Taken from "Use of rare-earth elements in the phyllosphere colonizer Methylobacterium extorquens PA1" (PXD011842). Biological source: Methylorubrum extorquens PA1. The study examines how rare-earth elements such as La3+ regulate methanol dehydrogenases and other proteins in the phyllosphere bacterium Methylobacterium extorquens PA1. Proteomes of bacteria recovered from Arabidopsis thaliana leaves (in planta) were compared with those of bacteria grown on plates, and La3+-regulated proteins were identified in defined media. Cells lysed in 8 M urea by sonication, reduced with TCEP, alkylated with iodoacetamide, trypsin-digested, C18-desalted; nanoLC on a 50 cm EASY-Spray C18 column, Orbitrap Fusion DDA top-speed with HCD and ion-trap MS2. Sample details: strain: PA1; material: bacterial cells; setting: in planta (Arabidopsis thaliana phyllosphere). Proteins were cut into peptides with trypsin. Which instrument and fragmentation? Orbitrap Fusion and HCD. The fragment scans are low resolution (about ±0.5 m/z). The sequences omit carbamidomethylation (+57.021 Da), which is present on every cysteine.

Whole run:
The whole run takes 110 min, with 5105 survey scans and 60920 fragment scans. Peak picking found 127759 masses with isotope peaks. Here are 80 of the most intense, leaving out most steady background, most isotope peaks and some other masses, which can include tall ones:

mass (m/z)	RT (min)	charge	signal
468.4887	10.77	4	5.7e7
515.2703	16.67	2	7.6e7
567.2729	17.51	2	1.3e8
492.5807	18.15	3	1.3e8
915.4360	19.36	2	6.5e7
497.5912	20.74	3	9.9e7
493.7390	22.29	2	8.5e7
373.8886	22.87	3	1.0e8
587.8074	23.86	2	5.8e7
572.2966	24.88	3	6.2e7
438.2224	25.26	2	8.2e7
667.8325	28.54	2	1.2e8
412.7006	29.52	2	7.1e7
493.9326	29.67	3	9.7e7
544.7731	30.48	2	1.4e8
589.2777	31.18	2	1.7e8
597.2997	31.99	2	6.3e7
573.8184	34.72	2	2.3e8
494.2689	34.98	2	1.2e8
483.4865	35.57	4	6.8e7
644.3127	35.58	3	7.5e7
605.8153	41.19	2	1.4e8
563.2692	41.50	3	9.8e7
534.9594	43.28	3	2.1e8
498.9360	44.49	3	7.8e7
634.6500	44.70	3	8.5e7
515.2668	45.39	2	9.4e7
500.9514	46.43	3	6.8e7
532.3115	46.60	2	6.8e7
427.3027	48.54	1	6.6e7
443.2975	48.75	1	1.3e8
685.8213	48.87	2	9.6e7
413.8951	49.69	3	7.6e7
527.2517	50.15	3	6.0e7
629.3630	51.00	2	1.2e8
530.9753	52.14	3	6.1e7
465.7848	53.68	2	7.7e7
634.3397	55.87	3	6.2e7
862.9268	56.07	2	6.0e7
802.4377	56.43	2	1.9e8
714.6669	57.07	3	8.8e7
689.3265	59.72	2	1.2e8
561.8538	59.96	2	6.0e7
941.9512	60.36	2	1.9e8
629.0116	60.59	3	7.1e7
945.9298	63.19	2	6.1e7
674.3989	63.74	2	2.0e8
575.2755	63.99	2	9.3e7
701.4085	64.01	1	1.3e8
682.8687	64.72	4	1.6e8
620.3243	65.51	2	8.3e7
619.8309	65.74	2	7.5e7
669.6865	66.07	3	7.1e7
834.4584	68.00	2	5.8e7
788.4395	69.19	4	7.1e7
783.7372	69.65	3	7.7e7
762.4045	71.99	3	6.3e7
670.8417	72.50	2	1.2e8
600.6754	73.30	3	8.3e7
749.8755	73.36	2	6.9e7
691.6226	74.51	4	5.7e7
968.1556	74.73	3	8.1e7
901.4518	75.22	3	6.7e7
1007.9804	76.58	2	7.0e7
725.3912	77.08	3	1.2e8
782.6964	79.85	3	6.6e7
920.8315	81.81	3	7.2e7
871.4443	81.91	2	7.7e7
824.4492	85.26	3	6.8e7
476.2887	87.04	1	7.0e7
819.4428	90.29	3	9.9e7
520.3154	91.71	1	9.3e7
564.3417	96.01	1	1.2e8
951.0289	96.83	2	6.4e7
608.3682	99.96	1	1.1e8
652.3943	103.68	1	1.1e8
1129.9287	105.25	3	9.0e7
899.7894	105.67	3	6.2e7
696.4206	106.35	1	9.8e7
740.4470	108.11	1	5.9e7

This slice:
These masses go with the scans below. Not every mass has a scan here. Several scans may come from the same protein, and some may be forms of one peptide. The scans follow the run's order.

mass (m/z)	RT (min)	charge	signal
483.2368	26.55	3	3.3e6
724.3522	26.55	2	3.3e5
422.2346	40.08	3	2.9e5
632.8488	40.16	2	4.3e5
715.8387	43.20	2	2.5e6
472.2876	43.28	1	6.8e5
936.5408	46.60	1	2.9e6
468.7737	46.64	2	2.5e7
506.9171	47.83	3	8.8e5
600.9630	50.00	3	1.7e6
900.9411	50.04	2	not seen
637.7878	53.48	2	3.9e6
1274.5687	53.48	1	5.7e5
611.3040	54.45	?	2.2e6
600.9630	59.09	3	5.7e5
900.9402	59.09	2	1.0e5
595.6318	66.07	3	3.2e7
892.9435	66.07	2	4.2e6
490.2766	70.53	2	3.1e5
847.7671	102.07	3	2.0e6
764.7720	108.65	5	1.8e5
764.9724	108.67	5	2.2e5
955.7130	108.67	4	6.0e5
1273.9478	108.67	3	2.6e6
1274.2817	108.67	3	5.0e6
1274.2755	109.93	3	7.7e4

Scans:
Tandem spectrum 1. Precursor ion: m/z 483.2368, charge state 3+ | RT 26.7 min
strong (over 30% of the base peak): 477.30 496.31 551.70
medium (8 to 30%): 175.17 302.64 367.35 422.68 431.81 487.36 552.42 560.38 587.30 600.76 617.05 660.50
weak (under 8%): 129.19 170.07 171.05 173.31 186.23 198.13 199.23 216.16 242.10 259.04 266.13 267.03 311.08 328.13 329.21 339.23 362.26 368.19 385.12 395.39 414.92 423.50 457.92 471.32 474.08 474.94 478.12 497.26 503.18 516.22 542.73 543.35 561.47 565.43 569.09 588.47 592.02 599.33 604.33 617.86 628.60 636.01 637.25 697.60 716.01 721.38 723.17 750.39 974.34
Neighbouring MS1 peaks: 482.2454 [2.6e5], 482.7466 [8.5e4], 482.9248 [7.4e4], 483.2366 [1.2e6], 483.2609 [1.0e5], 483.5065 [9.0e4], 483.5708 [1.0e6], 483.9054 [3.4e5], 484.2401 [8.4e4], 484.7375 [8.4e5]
Shortlist:
- QSLQEEEAMARR (confidence 99%)
Fragment matches: 175.17 is y1 | 604.33 is y5 | 302.64 is y5 2+ | 367.35 is y6 2+ | 431.81 is y7 2+ | 496.31 is y8 2+ | 560.38 is y9 2+ | 617.05 is y10 2+ | 660.50 is y11 2+ | 216.16 is b2 | 329.21 is b3 | 637.25 is b11 2+ | 587.30 is y5-NH3 | 487.36 is y8-H2O 2+ | 198.13 is b2-H2O | 422.68 is b7 2+ or y7-H2O 2+ | 551.70 is y9-H2O 2+ or y9-NH3 2+ | 477.30 is parent-H2O 3+ | 588.47 is y5-NH3 isotope

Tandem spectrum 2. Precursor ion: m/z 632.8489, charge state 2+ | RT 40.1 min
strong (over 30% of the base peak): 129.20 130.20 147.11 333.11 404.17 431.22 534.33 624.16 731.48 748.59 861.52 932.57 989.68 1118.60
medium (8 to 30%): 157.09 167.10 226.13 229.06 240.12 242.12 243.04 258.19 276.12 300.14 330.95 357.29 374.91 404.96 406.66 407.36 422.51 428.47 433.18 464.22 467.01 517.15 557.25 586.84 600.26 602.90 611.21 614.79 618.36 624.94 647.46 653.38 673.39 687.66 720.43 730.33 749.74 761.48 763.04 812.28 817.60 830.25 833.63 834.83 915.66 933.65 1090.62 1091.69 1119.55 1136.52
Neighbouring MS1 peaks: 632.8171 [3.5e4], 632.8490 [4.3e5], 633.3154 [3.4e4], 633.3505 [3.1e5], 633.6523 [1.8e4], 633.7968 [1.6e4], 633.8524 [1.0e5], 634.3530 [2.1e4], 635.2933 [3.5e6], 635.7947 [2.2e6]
Shortlist:
- RYVDLTIAGEK (confidence 99%)
Fragment matches: 147.11 is y1 | 276.12 is y2 | 333.11 is y3 | 404.17 is y4 | 618.36 is y6 | 731.48 is y7 | 534.33 is b4 | 647.46 is b5 | 374.91 is b6 2+ | 861.52 is b7 | 431.22 is b7 2+ | 932.57 is b8 | 989.68 is b9 | 1118.60 is b10 | 258.19 is y2-H2O | 730.33 is b6-H2O | 129.20 is a1 | 720.43 is a6 | 1090.62 is y10-H2O or a10 | 624.16 is parent-H2O 2+ | 933.65 is b8 isotope | 1119.55 is b10 isotope

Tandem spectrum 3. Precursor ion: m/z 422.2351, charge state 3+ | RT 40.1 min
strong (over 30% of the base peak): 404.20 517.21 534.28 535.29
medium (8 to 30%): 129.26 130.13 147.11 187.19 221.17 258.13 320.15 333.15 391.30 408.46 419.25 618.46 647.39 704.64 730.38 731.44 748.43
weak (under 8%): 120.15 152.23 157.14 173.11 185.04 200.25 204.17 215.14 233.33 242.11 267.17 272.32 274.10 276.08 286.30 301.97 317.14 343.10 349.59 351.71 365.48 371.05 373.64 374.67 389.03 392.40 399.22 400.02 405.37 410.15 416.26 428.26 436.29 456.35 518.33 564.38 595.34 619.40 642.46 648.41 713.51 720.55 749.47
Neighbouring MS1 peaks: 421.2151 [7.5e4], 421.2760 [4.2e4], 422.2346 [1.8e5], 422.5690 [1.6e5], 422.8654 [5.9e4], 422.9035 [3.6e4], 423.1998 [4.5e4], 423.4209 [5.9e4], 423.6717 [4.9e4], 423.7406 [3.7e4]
The same neutral mass as scan 2, in a different charge state and at about the same time. Shared peaks include that scan's b4, b5, b6 2+, y1, y2, y3, y4 and y6.
Shortlist:
- RYVDLTIAGEK (confidence 99%)
Fragment matches: 147.11 is y1 | 276.08 is y2 | 333.15 is y3 | 404.20 is y4 | 517.21 is y5 | 618.46 is y6 | 320.15 is b2 | 419.25 is b3 | 534.28 is b4 | 647.39 is b5 | 748.43 is b6 | 374.67 is b6 2+ | 258.13 is y2-H2O | 730.38 is b6-H2O | 391.30 is a3 | 405.37 is y4 isotope | 518.33 is y5 isotope | 535.29 is b4 isotope | 619.40 is y6 isotope | 648.41 is b5 isotope | 749.47 is b6 isotope

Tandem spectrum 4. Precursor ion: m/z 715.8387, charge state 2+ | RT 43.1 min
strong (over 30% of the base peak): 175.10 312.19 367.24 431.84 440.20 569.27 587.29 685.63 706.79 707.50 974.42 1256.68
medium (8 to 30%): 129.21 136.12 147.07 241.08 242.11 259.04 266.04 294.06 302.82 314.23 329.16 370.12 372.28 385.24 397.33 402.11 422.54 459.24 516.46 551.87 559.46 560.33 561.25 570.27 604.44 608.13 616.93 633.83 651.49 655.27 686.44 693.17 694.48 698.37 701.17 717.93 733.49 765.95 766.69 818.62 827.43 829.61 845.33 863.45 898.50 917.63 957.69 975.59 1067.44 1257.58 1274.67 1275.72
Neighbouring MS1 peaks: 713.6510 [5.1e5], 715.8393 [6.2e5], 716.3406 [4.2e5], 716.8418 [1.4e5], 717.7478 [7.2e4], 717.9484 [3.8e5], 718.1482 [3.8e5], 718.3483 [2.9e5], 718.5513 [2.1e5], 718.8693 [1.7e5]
Compared with scan 1, this peptide measures about 17.03 Da lighter. The peaks in common include scan 1's y1, y5, y6 2+, y7 2+, y9 2+ and y10 2+. Moved by the same mass: scan 1's b3 to 312.19.
Shortlist:
- [Gln->pyro-Glu]-QSLQEEEAMARR (confidence 99%)
Fragment matches: 175.10 is y1 | 604.44 is y5 | 733.49 is y6 | 367.24 is y6 2+ | 431.84 is y7 2+ | 560.33 is y9 2+ | 616.93 is y10 2+ | 312.19 is b3 | 440.20 is b4 | 569.27 is b5 | 698.37 is b6 | 827.43 is b7 | 898.50 is b8 | 1256.68 is b11 | 314.23 is y2-NH3 | 385.24 is y3-NH3 | 706.79 is parent-H2O 2+ | 570.27 is b5 isotope | 1257.58 is b11 isotope

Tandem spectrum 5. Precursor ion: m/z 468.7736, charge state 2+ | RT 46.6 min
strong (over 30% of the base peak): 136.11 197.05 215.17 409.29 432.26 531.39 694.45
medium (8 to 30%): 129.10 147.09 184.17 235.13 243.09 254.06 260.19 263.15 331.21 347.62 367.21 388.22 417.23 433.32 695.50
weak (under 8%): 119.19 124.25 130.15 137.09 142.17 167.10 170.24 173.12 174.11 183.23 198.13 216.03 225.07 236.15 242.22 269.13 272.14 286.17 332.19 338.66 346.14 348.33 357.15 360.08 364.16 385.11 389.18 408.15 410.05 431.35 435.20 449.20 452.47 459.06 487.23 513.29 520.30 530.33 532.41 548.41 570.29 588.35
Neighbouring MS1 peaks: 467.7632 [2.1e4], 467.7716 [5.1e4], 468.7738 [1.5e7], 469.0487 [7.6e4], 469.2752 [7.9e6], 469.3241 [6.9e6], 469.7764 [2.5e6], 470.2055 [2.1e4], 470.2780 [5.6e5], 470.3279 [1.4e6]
Shortlist:
- EIYVTALK (confidence 99%)
Fragment matches: 147.09 is y1 | 260.19 is y2 | 331.21 is y3 | 432.26 is y4 | 531.39 is y5 | 694.45 is y6 | 347.62 is y6 2+ | 243.09 is b2 | 129.10 is y1-H2O | 242.22 is y2-H2O | 513.29 is y5-H2O | 225.07 is b2-H2O | 388.22 is b3-H2O | 487.23 is b4-H2O | 588.35 is b5-H2O | 215.17 is a2 | 136.11 is Y immonium | 433.32 is y4 isotope | 532.41 is y5 isotope | 695.50 is y6 isotope

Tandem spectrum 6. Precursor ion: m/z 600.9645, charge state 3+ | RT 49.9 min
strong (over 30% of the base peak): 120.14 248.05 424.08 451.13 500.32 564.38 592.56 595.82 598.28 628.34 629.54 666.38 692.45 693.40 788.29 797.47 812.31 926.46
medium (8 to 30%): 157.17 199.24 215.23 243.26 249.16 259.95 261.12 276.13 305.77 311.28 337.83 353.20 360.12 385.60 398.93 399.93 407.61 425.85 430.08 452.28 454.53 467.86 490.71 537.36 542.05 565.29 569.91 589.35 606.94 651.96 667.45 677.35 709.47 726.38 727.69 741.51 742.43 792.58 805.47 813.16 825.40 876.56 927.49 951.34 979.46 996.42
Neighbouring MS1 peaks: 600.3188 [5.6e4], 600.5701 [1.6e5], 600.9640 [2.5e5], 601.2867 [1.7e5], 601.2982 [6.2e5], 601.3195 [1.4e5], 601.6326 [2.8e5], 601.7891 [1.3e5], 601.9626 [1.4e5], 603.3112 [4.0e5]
Shortlist:
- NTHALEMQALQIM[Oxidation]ER (confidence 99%)
Fragment matches: 451.13 is y3 | 564.38 is y4 | 692.45 is y5 | 805.47 is y6 | 876.56 is y7 | 353.20 is b3 | 537.36 is b5 | 666.38 is b6 | 797.47 is b7 | 157.17 is y1-H2O | 452.28 is y3 isotope | 667.45 is b6 isotope | 693.40 is y5 isotope

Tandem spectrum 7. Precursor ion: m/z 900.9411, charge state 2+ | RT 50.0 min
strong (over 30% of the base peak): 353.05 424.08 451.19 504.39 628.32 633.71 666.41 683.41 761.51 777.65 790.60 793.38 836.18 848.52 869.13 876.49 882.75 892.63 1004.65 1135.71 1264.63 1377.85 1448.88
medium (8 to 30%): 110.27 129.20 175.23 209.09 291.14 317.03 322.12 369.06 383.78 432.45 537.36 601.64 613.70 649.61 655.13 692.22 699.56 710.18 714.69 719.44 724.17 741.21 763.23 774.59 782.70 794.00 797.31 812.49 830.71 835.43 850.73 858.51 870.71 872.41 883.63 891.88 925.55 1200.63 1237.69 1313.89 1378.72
The same neutral mass as scan 6, at another charge and at about the same time. The peaks in common include that scan's b3, b5, b6, b7, y3, y5 and y7.
Shortlist:
- NTHALEMQALQIM[Oxidation]ER (confidence 99%)
Fragment matches: 175.23 is y1 | 451.19 is y3 | 692.22 is y5 | 876.49 is y7 | 1004.65 is y8 | 1135.71 is y9 | 1264.63 is y10 | 1377.85 is y11 | 1448.88 is y12 | 793.38 is y13 2+ | 353.05 is b3 | 424.08 is b4 | 537.36 is b5 | 666.41 is b6 | 797.31 is b7 | 925.55 is b8 | 1237.69 is b11 | 858.51 is y7-H2O | 891.88 is parent-H2O 2+ | 110.27 is H immonium | 1378.72 is y11 isotope

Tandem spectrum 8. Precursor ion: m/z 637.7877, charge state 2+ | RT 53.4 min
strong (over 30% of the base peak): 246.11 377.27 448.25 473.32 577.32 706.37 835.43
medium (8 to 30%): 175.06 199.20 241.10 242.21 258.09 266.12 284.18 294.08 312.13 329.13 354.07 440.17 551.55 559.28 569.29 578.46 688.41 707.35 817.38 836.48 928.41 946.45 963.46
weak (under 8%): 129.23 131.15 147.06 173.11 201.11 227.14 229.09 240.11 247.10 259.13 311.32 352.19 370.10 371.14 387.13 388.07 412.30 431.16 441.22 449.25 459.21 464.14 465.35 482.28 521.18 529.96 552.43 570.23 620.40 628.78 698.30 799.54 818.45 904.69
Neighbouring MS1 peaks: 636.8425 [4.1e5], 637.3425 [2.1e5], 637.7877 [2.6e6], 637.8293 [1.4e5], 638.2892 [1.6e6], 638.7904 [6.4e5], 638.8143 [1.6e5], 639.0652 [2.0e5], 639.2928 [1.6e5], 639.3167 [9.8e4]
Against scan 4, the neutral mass is about 156.10 Da lighter. Recurring here: that scan's b3, b4, b5, b6 and y1. Moved by the same mass, divided by the ion's charge: scan 4's y5 to 448.25 (y4 here), y6 to 577.32 (y5 here), y9 2+ to 482.28 (y8 2+ here).
Shortlist:
- [Gln->pyro-Glu]-QSLQEEEAMAR (confidence 99%)
Fragment matches: 175.06 is y1 | 246.11 is y2 | 377.27 is y3 | 448.25 is y4 | 577.32 is y5 | 706.37 is y6 | 835.43 is y7 | 963.46 is y8 | 482.28 is y8 2+ | 199.20 is b2 | 312.13 is b3 | 440.17 is b4 | 569.29 is b5 | 698.30 is b6 | 229.09 is y2-NH3 | 431.16 is y4-NH3 | 559.28 is y5-H2O | 688.41 is y6-H2O | 817.38 is y7-H2O | 946.45 is y8-NH3 | 473.32 is y8-H2O 2+ | 294.08 is b3-H2O | 284.18 is a3 | 412.30 is a4 | 628.78 is parent-H2O 2+ | 441.22 is b4 isotope | 449.25 is y4 isotope | 570.23 is b5 isotope | 578.46 is y5 isotope | 707.35 is y6 isotope | 836.48 is y7 isotope

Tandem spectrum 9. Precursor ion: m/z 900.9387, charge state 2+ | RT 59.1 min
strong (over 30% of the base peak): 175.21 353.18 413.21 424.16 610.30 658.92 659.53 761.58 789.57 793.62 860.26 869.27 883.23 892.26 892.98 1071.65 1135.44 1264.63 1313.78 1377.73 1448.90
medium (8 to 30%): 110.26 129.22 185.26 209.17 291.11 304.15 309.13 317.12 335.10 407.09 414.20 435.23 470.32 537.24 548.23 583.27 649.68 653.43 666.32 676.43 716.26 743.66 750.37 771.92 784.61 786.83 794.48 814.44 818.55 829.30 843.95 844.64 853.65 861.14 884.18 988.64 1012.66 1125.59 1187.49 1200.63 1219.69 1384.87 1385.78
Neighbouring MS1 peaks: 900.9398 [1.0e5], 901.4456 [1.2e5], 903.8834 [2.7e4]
The same precursor as scan 7, but 9 min later. A modification may sit on another residue here, which would move the fragments between the two sites. Shared peaks include that scan's b5, b6, y1, y9, y10, y11, y12 and y13 2+.
Shortlist:
- NTHALEM[Oxidation]QALQIMER (confidence 99%)
Fragment matches: 175.21 is y1 | 304.15 is y2 | 435.23 is y3 | 548.23 is y4 | 676.43 is y5 | 789.57 is y6 | 860.26 is y7 | 988.64 is y8 | 1135.44 is y9 | 1264.63 is y10 | 1377.73 is y11 | 1448.90 is y12 | 793.62 is y13 2+ | 843.95 is y14 2+ | 353.18 is b3 | 424.16 is b4 | 537.24 is b5 | 666.32 is b6 | 1012.66 is b9 | 1125.59 is b10 | 784.61 is y13-H2O 2+ | 335.10 is b3-H2O | 407.09 is b4-NH3 | 892.26 is parent-H2O 2+ | 110.26 is H immonium | 861.14 is y7 isotope

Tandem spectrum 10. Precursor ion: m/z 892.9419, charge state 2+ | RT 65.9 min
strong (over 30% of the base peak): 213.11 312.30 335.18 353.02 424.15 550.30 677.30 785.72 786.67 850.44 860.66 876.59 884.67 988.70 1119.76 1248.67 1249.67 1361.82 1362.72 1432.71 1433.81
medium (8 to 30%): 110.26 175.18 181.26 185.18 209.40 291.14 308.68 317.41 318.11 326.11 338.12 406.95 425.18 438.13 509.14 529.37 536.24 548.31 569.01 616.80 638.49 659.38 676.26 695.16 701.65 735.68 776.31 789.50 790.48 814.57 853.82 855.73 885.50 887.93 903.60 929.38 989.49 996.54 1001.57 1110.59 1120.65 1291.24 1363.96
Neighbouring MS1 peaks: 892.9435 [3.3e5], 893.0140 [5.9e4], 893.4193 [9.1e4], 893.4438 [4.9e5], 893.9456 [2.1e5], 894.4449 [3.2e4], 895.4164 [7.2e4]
Compared with scan 9, this peptide measures about 15.99 Da lighter. Recurring here: scan 9's b3, b4, y1, y4, y6, y7 and y8. Moved by the same mass: scan 9's b9 to 996.54, y9 to 1119.76, y10 to 1248.67, y11 to 1361.82, y12 to 1432.71.
Shortlist:
- NTHALEMQALQIMER (confidence 99%)
Fragment matches: 175.18 is y1 | 548.31 is y4 | 789.50 is y6 | 860.66 is y7 | 988.70 is y8 | 1119.76 is y9 | 1248.67 is y10 | 1361.82 is y11 | 1432.71 is y12 | 785.72 is y13 2+ | 353.02 is b3 | 424.15 is b4 | 996.54 is b9 | 659.38 is y5-NH3 | 335.18 is b3-H2O | 638.49 is a6 | 676.26 is y5 or b12 2+ | 110.26 is H immonium | 425.18 is b4 isotope | 1120.65 is y9 isotope

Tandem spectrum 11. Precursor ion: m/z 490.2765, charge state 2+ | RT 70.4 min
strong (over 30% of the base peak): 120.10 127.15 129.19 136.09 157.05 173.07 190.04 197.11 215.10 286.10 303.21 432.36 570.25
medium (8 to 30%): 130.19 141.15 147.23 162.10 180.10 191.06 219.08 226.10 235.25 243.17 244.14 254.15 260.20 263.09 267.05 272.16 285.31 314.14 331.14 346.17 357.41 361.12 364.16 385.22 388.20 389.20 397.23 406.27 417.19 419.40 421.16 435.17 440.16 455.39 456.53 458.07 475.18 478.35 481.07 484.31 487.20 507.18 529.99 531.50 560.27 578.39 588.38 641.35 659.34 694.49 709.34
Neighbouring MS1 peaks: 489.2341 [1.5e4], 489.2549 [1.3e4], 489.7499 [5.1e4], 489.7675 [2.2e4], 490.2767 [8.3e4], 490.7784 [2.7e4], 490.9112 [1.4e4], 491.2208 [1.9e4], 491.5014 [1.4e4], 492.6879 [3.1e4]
Compared with scan 5, the neutral mass is about 43.01 Da heavier. Recurring here: scan 5's y1, y2, y3, y4, y5 and y6. Moved by the same mass: scan 5's b2 to 286.10.
Shortlist:
- [Carbamyl]-EIYVTALK (confidence 90%)
Fragment matches: 147.23 is y1 | 260.20 is y2 | 331.14 is y3 | 432.36 is y4 | 531.50 is y5 | 694.49 is y6 | 173.07 is b1 | 286.10 is b2 | 129.19 is y1-H2O | 421.16 is a3 | 136.09 is Y immonium

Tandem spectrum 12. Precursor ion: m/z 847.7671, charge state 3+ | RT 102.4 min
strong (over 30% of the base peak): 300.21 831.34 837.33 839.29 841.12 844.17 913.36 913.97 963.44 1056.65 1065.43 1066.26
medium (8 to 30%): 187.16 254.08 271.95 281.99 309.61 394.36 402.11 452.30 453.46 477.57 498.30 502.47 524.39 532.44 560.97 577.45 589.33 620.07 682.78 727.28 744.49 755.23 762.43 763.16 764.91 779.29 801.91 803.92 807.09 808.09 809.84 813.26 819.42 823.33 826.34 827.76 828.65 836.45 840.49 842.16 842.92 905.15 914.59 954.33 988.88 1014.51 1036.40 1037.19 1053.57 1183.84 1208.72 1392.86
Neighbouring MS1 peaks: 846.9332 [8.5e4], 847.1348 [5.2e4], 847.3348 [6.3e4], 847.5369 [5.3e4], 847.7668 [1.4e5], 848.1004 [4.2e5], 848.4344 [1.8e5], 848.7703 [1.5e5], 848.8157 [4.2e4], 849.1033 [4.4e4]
Shortlist:
- EGILGFVGNMMALGHTPAQDEILK (confidence 99%)
Fragment matches: 502.47 is y4 | 1014.51 is y9 | 1208.72 is y11 | 1392.86 is y13 | 762.43 is y14 2+ | 1065.43 is y20 2+ | 187.16 is b2 | 300.21 is b3 | 452.30 is b5-H2O | 913.36 is y8 or y17 2+ | 963.44 is y18 2+ or b19 2+

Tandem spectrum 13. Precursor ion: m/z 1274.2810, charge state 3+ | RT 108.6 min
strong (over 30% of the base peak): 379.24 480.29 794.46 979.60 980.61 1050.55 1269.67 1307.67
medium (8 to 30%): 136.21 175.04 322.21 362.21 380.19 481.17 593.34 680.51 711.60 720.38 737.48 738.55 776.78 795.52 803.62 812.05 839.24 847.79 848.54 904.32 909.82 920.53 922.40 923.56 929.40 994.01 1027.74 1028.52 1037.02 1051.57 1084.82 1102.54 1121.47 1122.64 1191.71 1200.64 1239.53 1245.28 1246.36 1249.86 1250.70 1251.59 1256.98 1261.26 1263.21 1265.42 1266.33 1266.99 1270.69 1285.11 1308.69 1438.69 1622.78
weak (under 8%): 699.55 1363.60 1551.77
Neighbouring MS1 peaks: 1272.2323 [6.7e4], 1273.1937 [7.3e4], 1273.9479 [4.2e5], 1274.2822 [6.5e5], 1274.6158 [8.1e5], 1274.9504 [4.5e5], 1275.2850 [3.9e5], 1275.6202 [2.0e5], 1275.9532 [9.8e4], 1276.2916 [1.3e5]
Shortlist:
- NTYANHAFENFEIAAYESLLTIGEAAGQGGSLTGFR via the M+1 peak (confidence 55%)
- N[Deamidated]TYANHAFENFEIAAYESLLTIGEAAGQGGSLTGFR (confidence 30%)
Either deamidation, or the instrument picked a heavier isotope.
Fragment matches for the leading candidate: 175.04 is y1 | 322.21 is y2 | 379.24 is y3 | 480.29 is y4 | 593.34 is y5 | 680.51 is y6 | 737.48 is y7 | 794.46 is y8 | 922.40 is y9 | 979.60 is y10 | 1050.55 is y11 | 1121.47 is y12 | 1250.70 is y13 | 1307.67 is y14 | 1438.69 is b12 | 1551.77 is b13 | 1622.78 is b14 | 812.05 is b14 2+ | 847.79 is b15 2+ | 1037.02 is b18 2+ | 1200.64 is b21 2+ | 1256.98 is b22 2+ | 362.21 is b3-NH3 or y3-NH3 | 1191.71 is y24 2+ or b21-H2O 2+ | 136.21 is Y immonium | 380.19 is y3 isotope | 481.17 is y4 isotope | 738.55 is y7 isotope | 795.52 is y8 isotope | 923.56 is y9 isotope | 980.61 is y10 isotope | 1051.57 is y11 isotope | 1122.64 is y12 isotope | 1251.59 is y13 isotope | 1308.69 is y14 isotope

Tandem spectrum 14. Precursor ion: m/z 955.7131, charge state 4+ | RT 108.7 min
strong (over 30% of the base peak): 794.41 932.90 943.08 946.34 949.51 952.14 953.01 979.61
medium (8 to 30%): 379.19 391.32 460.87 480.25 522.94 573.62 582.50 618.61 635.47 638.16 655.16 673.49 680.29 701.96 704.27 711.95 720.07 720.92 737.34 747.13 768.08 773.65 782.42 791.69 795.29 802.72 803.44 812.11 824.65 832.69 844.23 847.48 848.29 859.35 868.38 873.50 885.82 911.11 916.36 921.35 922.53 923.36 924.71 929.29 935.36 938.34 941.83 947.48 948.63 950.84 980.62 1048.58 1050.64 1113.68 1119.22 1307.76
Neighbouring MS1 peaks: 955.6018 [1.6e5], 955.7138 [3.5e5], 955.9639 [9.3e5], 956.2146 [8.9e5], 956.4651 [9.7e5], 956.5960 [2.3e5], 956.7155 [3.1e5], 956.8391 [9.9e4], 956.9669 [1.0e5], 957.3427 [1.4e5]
Shortlist:
- NTYANHAFENFEIAAYESLLTIGEAAGQGGSLTGFR (confidence 90%)
Fragment matches: 480.25 is y4 | 680.29 is y6 | 737.34 is y7 | 794.41 is y8 | 922.53 is y9 | 979.61 is y10 | 1050.64 is y11 | 1307.76 is y14 | 1048.58 is b9 | 720.07 is b12 2+ | 812.11 is b14 2+ | 847.48 is b15 2+ | 379.19 is y3 or b3 | 795.29 is y8 isotope | 980.62 is y10 isotope

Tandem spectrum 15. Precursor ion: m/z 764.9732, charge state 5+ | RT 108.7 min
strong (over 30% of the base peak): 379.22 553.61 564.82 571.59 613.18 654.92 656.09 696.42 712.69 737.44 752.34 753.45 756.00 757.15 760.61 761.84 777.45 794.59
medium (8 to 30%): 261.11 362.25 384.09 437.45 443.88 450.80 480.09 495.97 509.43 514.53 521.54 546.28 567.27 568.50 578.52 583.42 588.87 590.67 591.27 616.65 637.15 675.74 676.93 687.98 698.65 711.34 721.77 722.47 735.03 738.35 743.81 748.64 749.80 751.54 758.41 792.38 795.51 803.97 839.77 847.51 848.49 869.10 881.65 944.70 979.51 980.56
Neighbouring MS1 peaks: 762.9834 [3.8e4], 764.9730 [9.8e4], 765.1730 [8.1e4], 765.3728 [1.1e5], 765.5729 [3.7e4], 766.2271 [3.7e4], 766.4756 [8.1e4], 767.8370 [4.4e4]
Shortlist:
- NTYANHAFENFEIAAYESLLTIGEAAGQGGSLTGFR via the M+1 peak (confidence 85%)
Fragment matches: 737.44 is y7 | 794.59 is y8 | 979.51 is y10 | 847.51 is b15 2+ | 546.28 is b5-H2O | 362.25 is y3-NH3 or b3-NH3 | 379.22 is y3 or b3 | 738.35 is y7 isotope | 795.51 is y8 isotope | 980.56 is y10 isotope

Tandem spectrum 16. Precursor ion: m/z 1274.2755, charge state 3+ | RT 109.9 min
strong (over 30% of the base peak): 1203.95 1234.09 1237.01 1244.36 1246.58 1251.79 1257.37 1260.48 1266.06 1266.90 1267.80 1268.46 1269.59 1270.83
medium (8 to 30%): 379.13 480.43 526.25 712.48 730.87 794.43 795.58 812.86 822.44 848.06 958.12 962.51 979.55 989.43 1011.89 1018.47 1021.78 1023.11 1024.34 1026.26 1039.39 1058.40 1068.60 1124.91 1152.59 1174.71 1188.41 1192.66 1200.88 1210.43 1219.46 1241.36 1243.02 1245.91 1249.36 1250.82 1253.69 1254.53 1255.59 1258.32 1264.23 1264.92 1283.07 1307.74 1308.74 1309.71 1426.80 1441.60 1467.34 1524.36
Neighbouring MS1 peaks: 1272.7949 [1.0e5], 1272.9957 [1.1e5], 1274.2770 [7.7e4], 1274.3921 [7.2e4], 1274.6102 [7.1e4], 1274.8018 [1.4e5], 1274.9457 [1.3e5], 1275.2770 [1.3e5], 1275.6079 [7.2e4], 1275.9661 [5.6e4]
Shortlist:
- N[Deamidated]TYANHAFENFEIAAYESLLTIGEAAGQGGSLTGFR (confidence 25%)
- NTYAN[Deamidated]HAFENFEIAAYESLLTIGEAAGQGGSLTGFR (confidence 25%)
- NTYANHAFEN[Deamidated]FEIAAYESLLTIGEAAGQGGSLTGFR (confidence 20%)
Too few site-determining ions to place the modification firmly.
Fragment matches for the leading candidate: 379.13 is y3 | 480.43 is y4 | 794.43 is y8 | 979.55 is y10 | 1250.82 is y13 | 1307.74 is y14 | 848.06 is b15 2+ | 962.51 is y10-NH3 | 1268.46 is parent-H2O 3+ | 795.58 is y8 isotope

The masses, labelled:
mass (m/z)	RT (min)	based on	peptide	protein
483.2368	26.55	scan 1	QSLQEEEAMARR	Uncharacterized protein (A0A2N9AQH5)
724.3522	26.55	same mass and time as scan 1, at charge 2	QSLQEEEAMARR	Uncharacterized protein (A0A2N9AQH5)
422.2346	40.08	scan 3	RYVDLTIAGEK	Uncharacterized protein (A0A2N9AQH5)
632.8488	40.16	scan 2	RYVDLTIAGEK	Uncharacterized protein (A0A2N9AQH5)
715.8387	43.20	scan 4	[Gln->pyro-Glu]-QSLQEEEAMARR	Uncharacterized protein (A0A2N9AQH5)
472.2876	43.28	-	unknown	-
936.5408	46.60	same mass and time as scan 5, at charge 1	EIYVTALK	Uncharacterized protein (A0A2N9AQH5)
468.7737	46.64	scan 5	EIYVTALK	Uncharacterized protein (A0A2N9AQH5)
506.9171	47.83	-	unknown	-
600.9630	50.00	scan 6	NTHALEMQALQIM[Oxidation]ER	Uncharacterized protein (A0A2N9AQH5)
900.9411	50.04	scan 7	NTHALEMQALQIM[Oxidation]ER	Uncharacterized protein (A0A2N9AQH5)
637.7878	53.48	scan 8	[Gln->pyro-Glu]-QSLQEEEAMAR	Uncharacterized protein (A0A2N9AQH5)
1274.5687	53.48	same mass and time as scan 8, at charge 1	[Gln->pyro-Glu]-QSLQEEEAMAR	Uncharacterized protein (A0A2N9AQH5)
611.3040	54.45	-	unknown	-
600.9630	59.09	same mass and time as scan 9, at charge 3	NTHALEM[Oxidation]QALQIMER	Uncharacterized protein (A0A2N9AQH5)
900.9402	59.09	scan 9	NTHALEM[Oxidation]QALQIMER	Uncharacterized protein (A0A2N9AQH5)
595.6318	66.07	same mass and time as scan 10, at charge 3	NTHALEMQALQIMER	Uncharacterized protein (A0A2N9AQH5)
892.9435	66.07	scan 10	NTHALEMQALQIMER	Uncharacterized protein (A0A2N9AQH5)
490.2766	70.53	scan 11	[Carbamyl]-EIYVTALK	Uncharacterized protein (A0A2N9AQH5)
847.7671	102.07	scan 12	EGILGFVGNMMALGHTPAQDEILK	Uncharacterized protein (A0A2N9AQH5)
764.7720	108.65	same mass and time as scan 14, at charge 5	NTYANHAFENFEIAAYESLLTIGEAAGQGGSLTGFR	Uncharacterized protein (A0A2N9AQH5)
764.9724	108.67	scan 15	NTYANHAFENFEIAAYESLLTIGEAAGQGGSLTGFR via the M+1 peak	Uncharacterized protein (A0A2N9AQH5)
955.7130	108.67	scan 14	NTYANHAFENFEIAAYESLLTIGEAAGQGGSLTGFR	Uncharacterized protein (A0A2N9AQH5)
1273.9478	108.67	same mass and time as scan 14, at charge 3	NTYANHAFENFEIAAYESLLTIGEAAGQGGSLTGFR	Uncharacterized protein (A0A2N9AQH5)
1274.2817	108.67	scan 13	NTYANHAFENFEIAAYESLLTIGEAAGQGGSLTGFR via the M+1 peak (uncertain)	Uncharacterized protein (A0A2N9AQH5)
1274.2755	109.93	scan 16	N[Deamidated]TYANHAFENFEIAAYESLLTIGEAAGQGGSLTGFR (only a guess)	Uncharacterized protein (A0A2N9AQH5), if the peptide is right

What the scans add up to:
- Scans 1, 2, 3, 4, 5, 6, 7, 8, 9, 10, 11, 12, 13, 14 and 15: 7 peptides of Uncharacterized protein (TK0001_3013, A0A2N9AQH5, Methylorubrum extorquens). These scans cover residues 7-29, 74-145 and 156-166 of its 169 residues. Scan 16 may belong here too.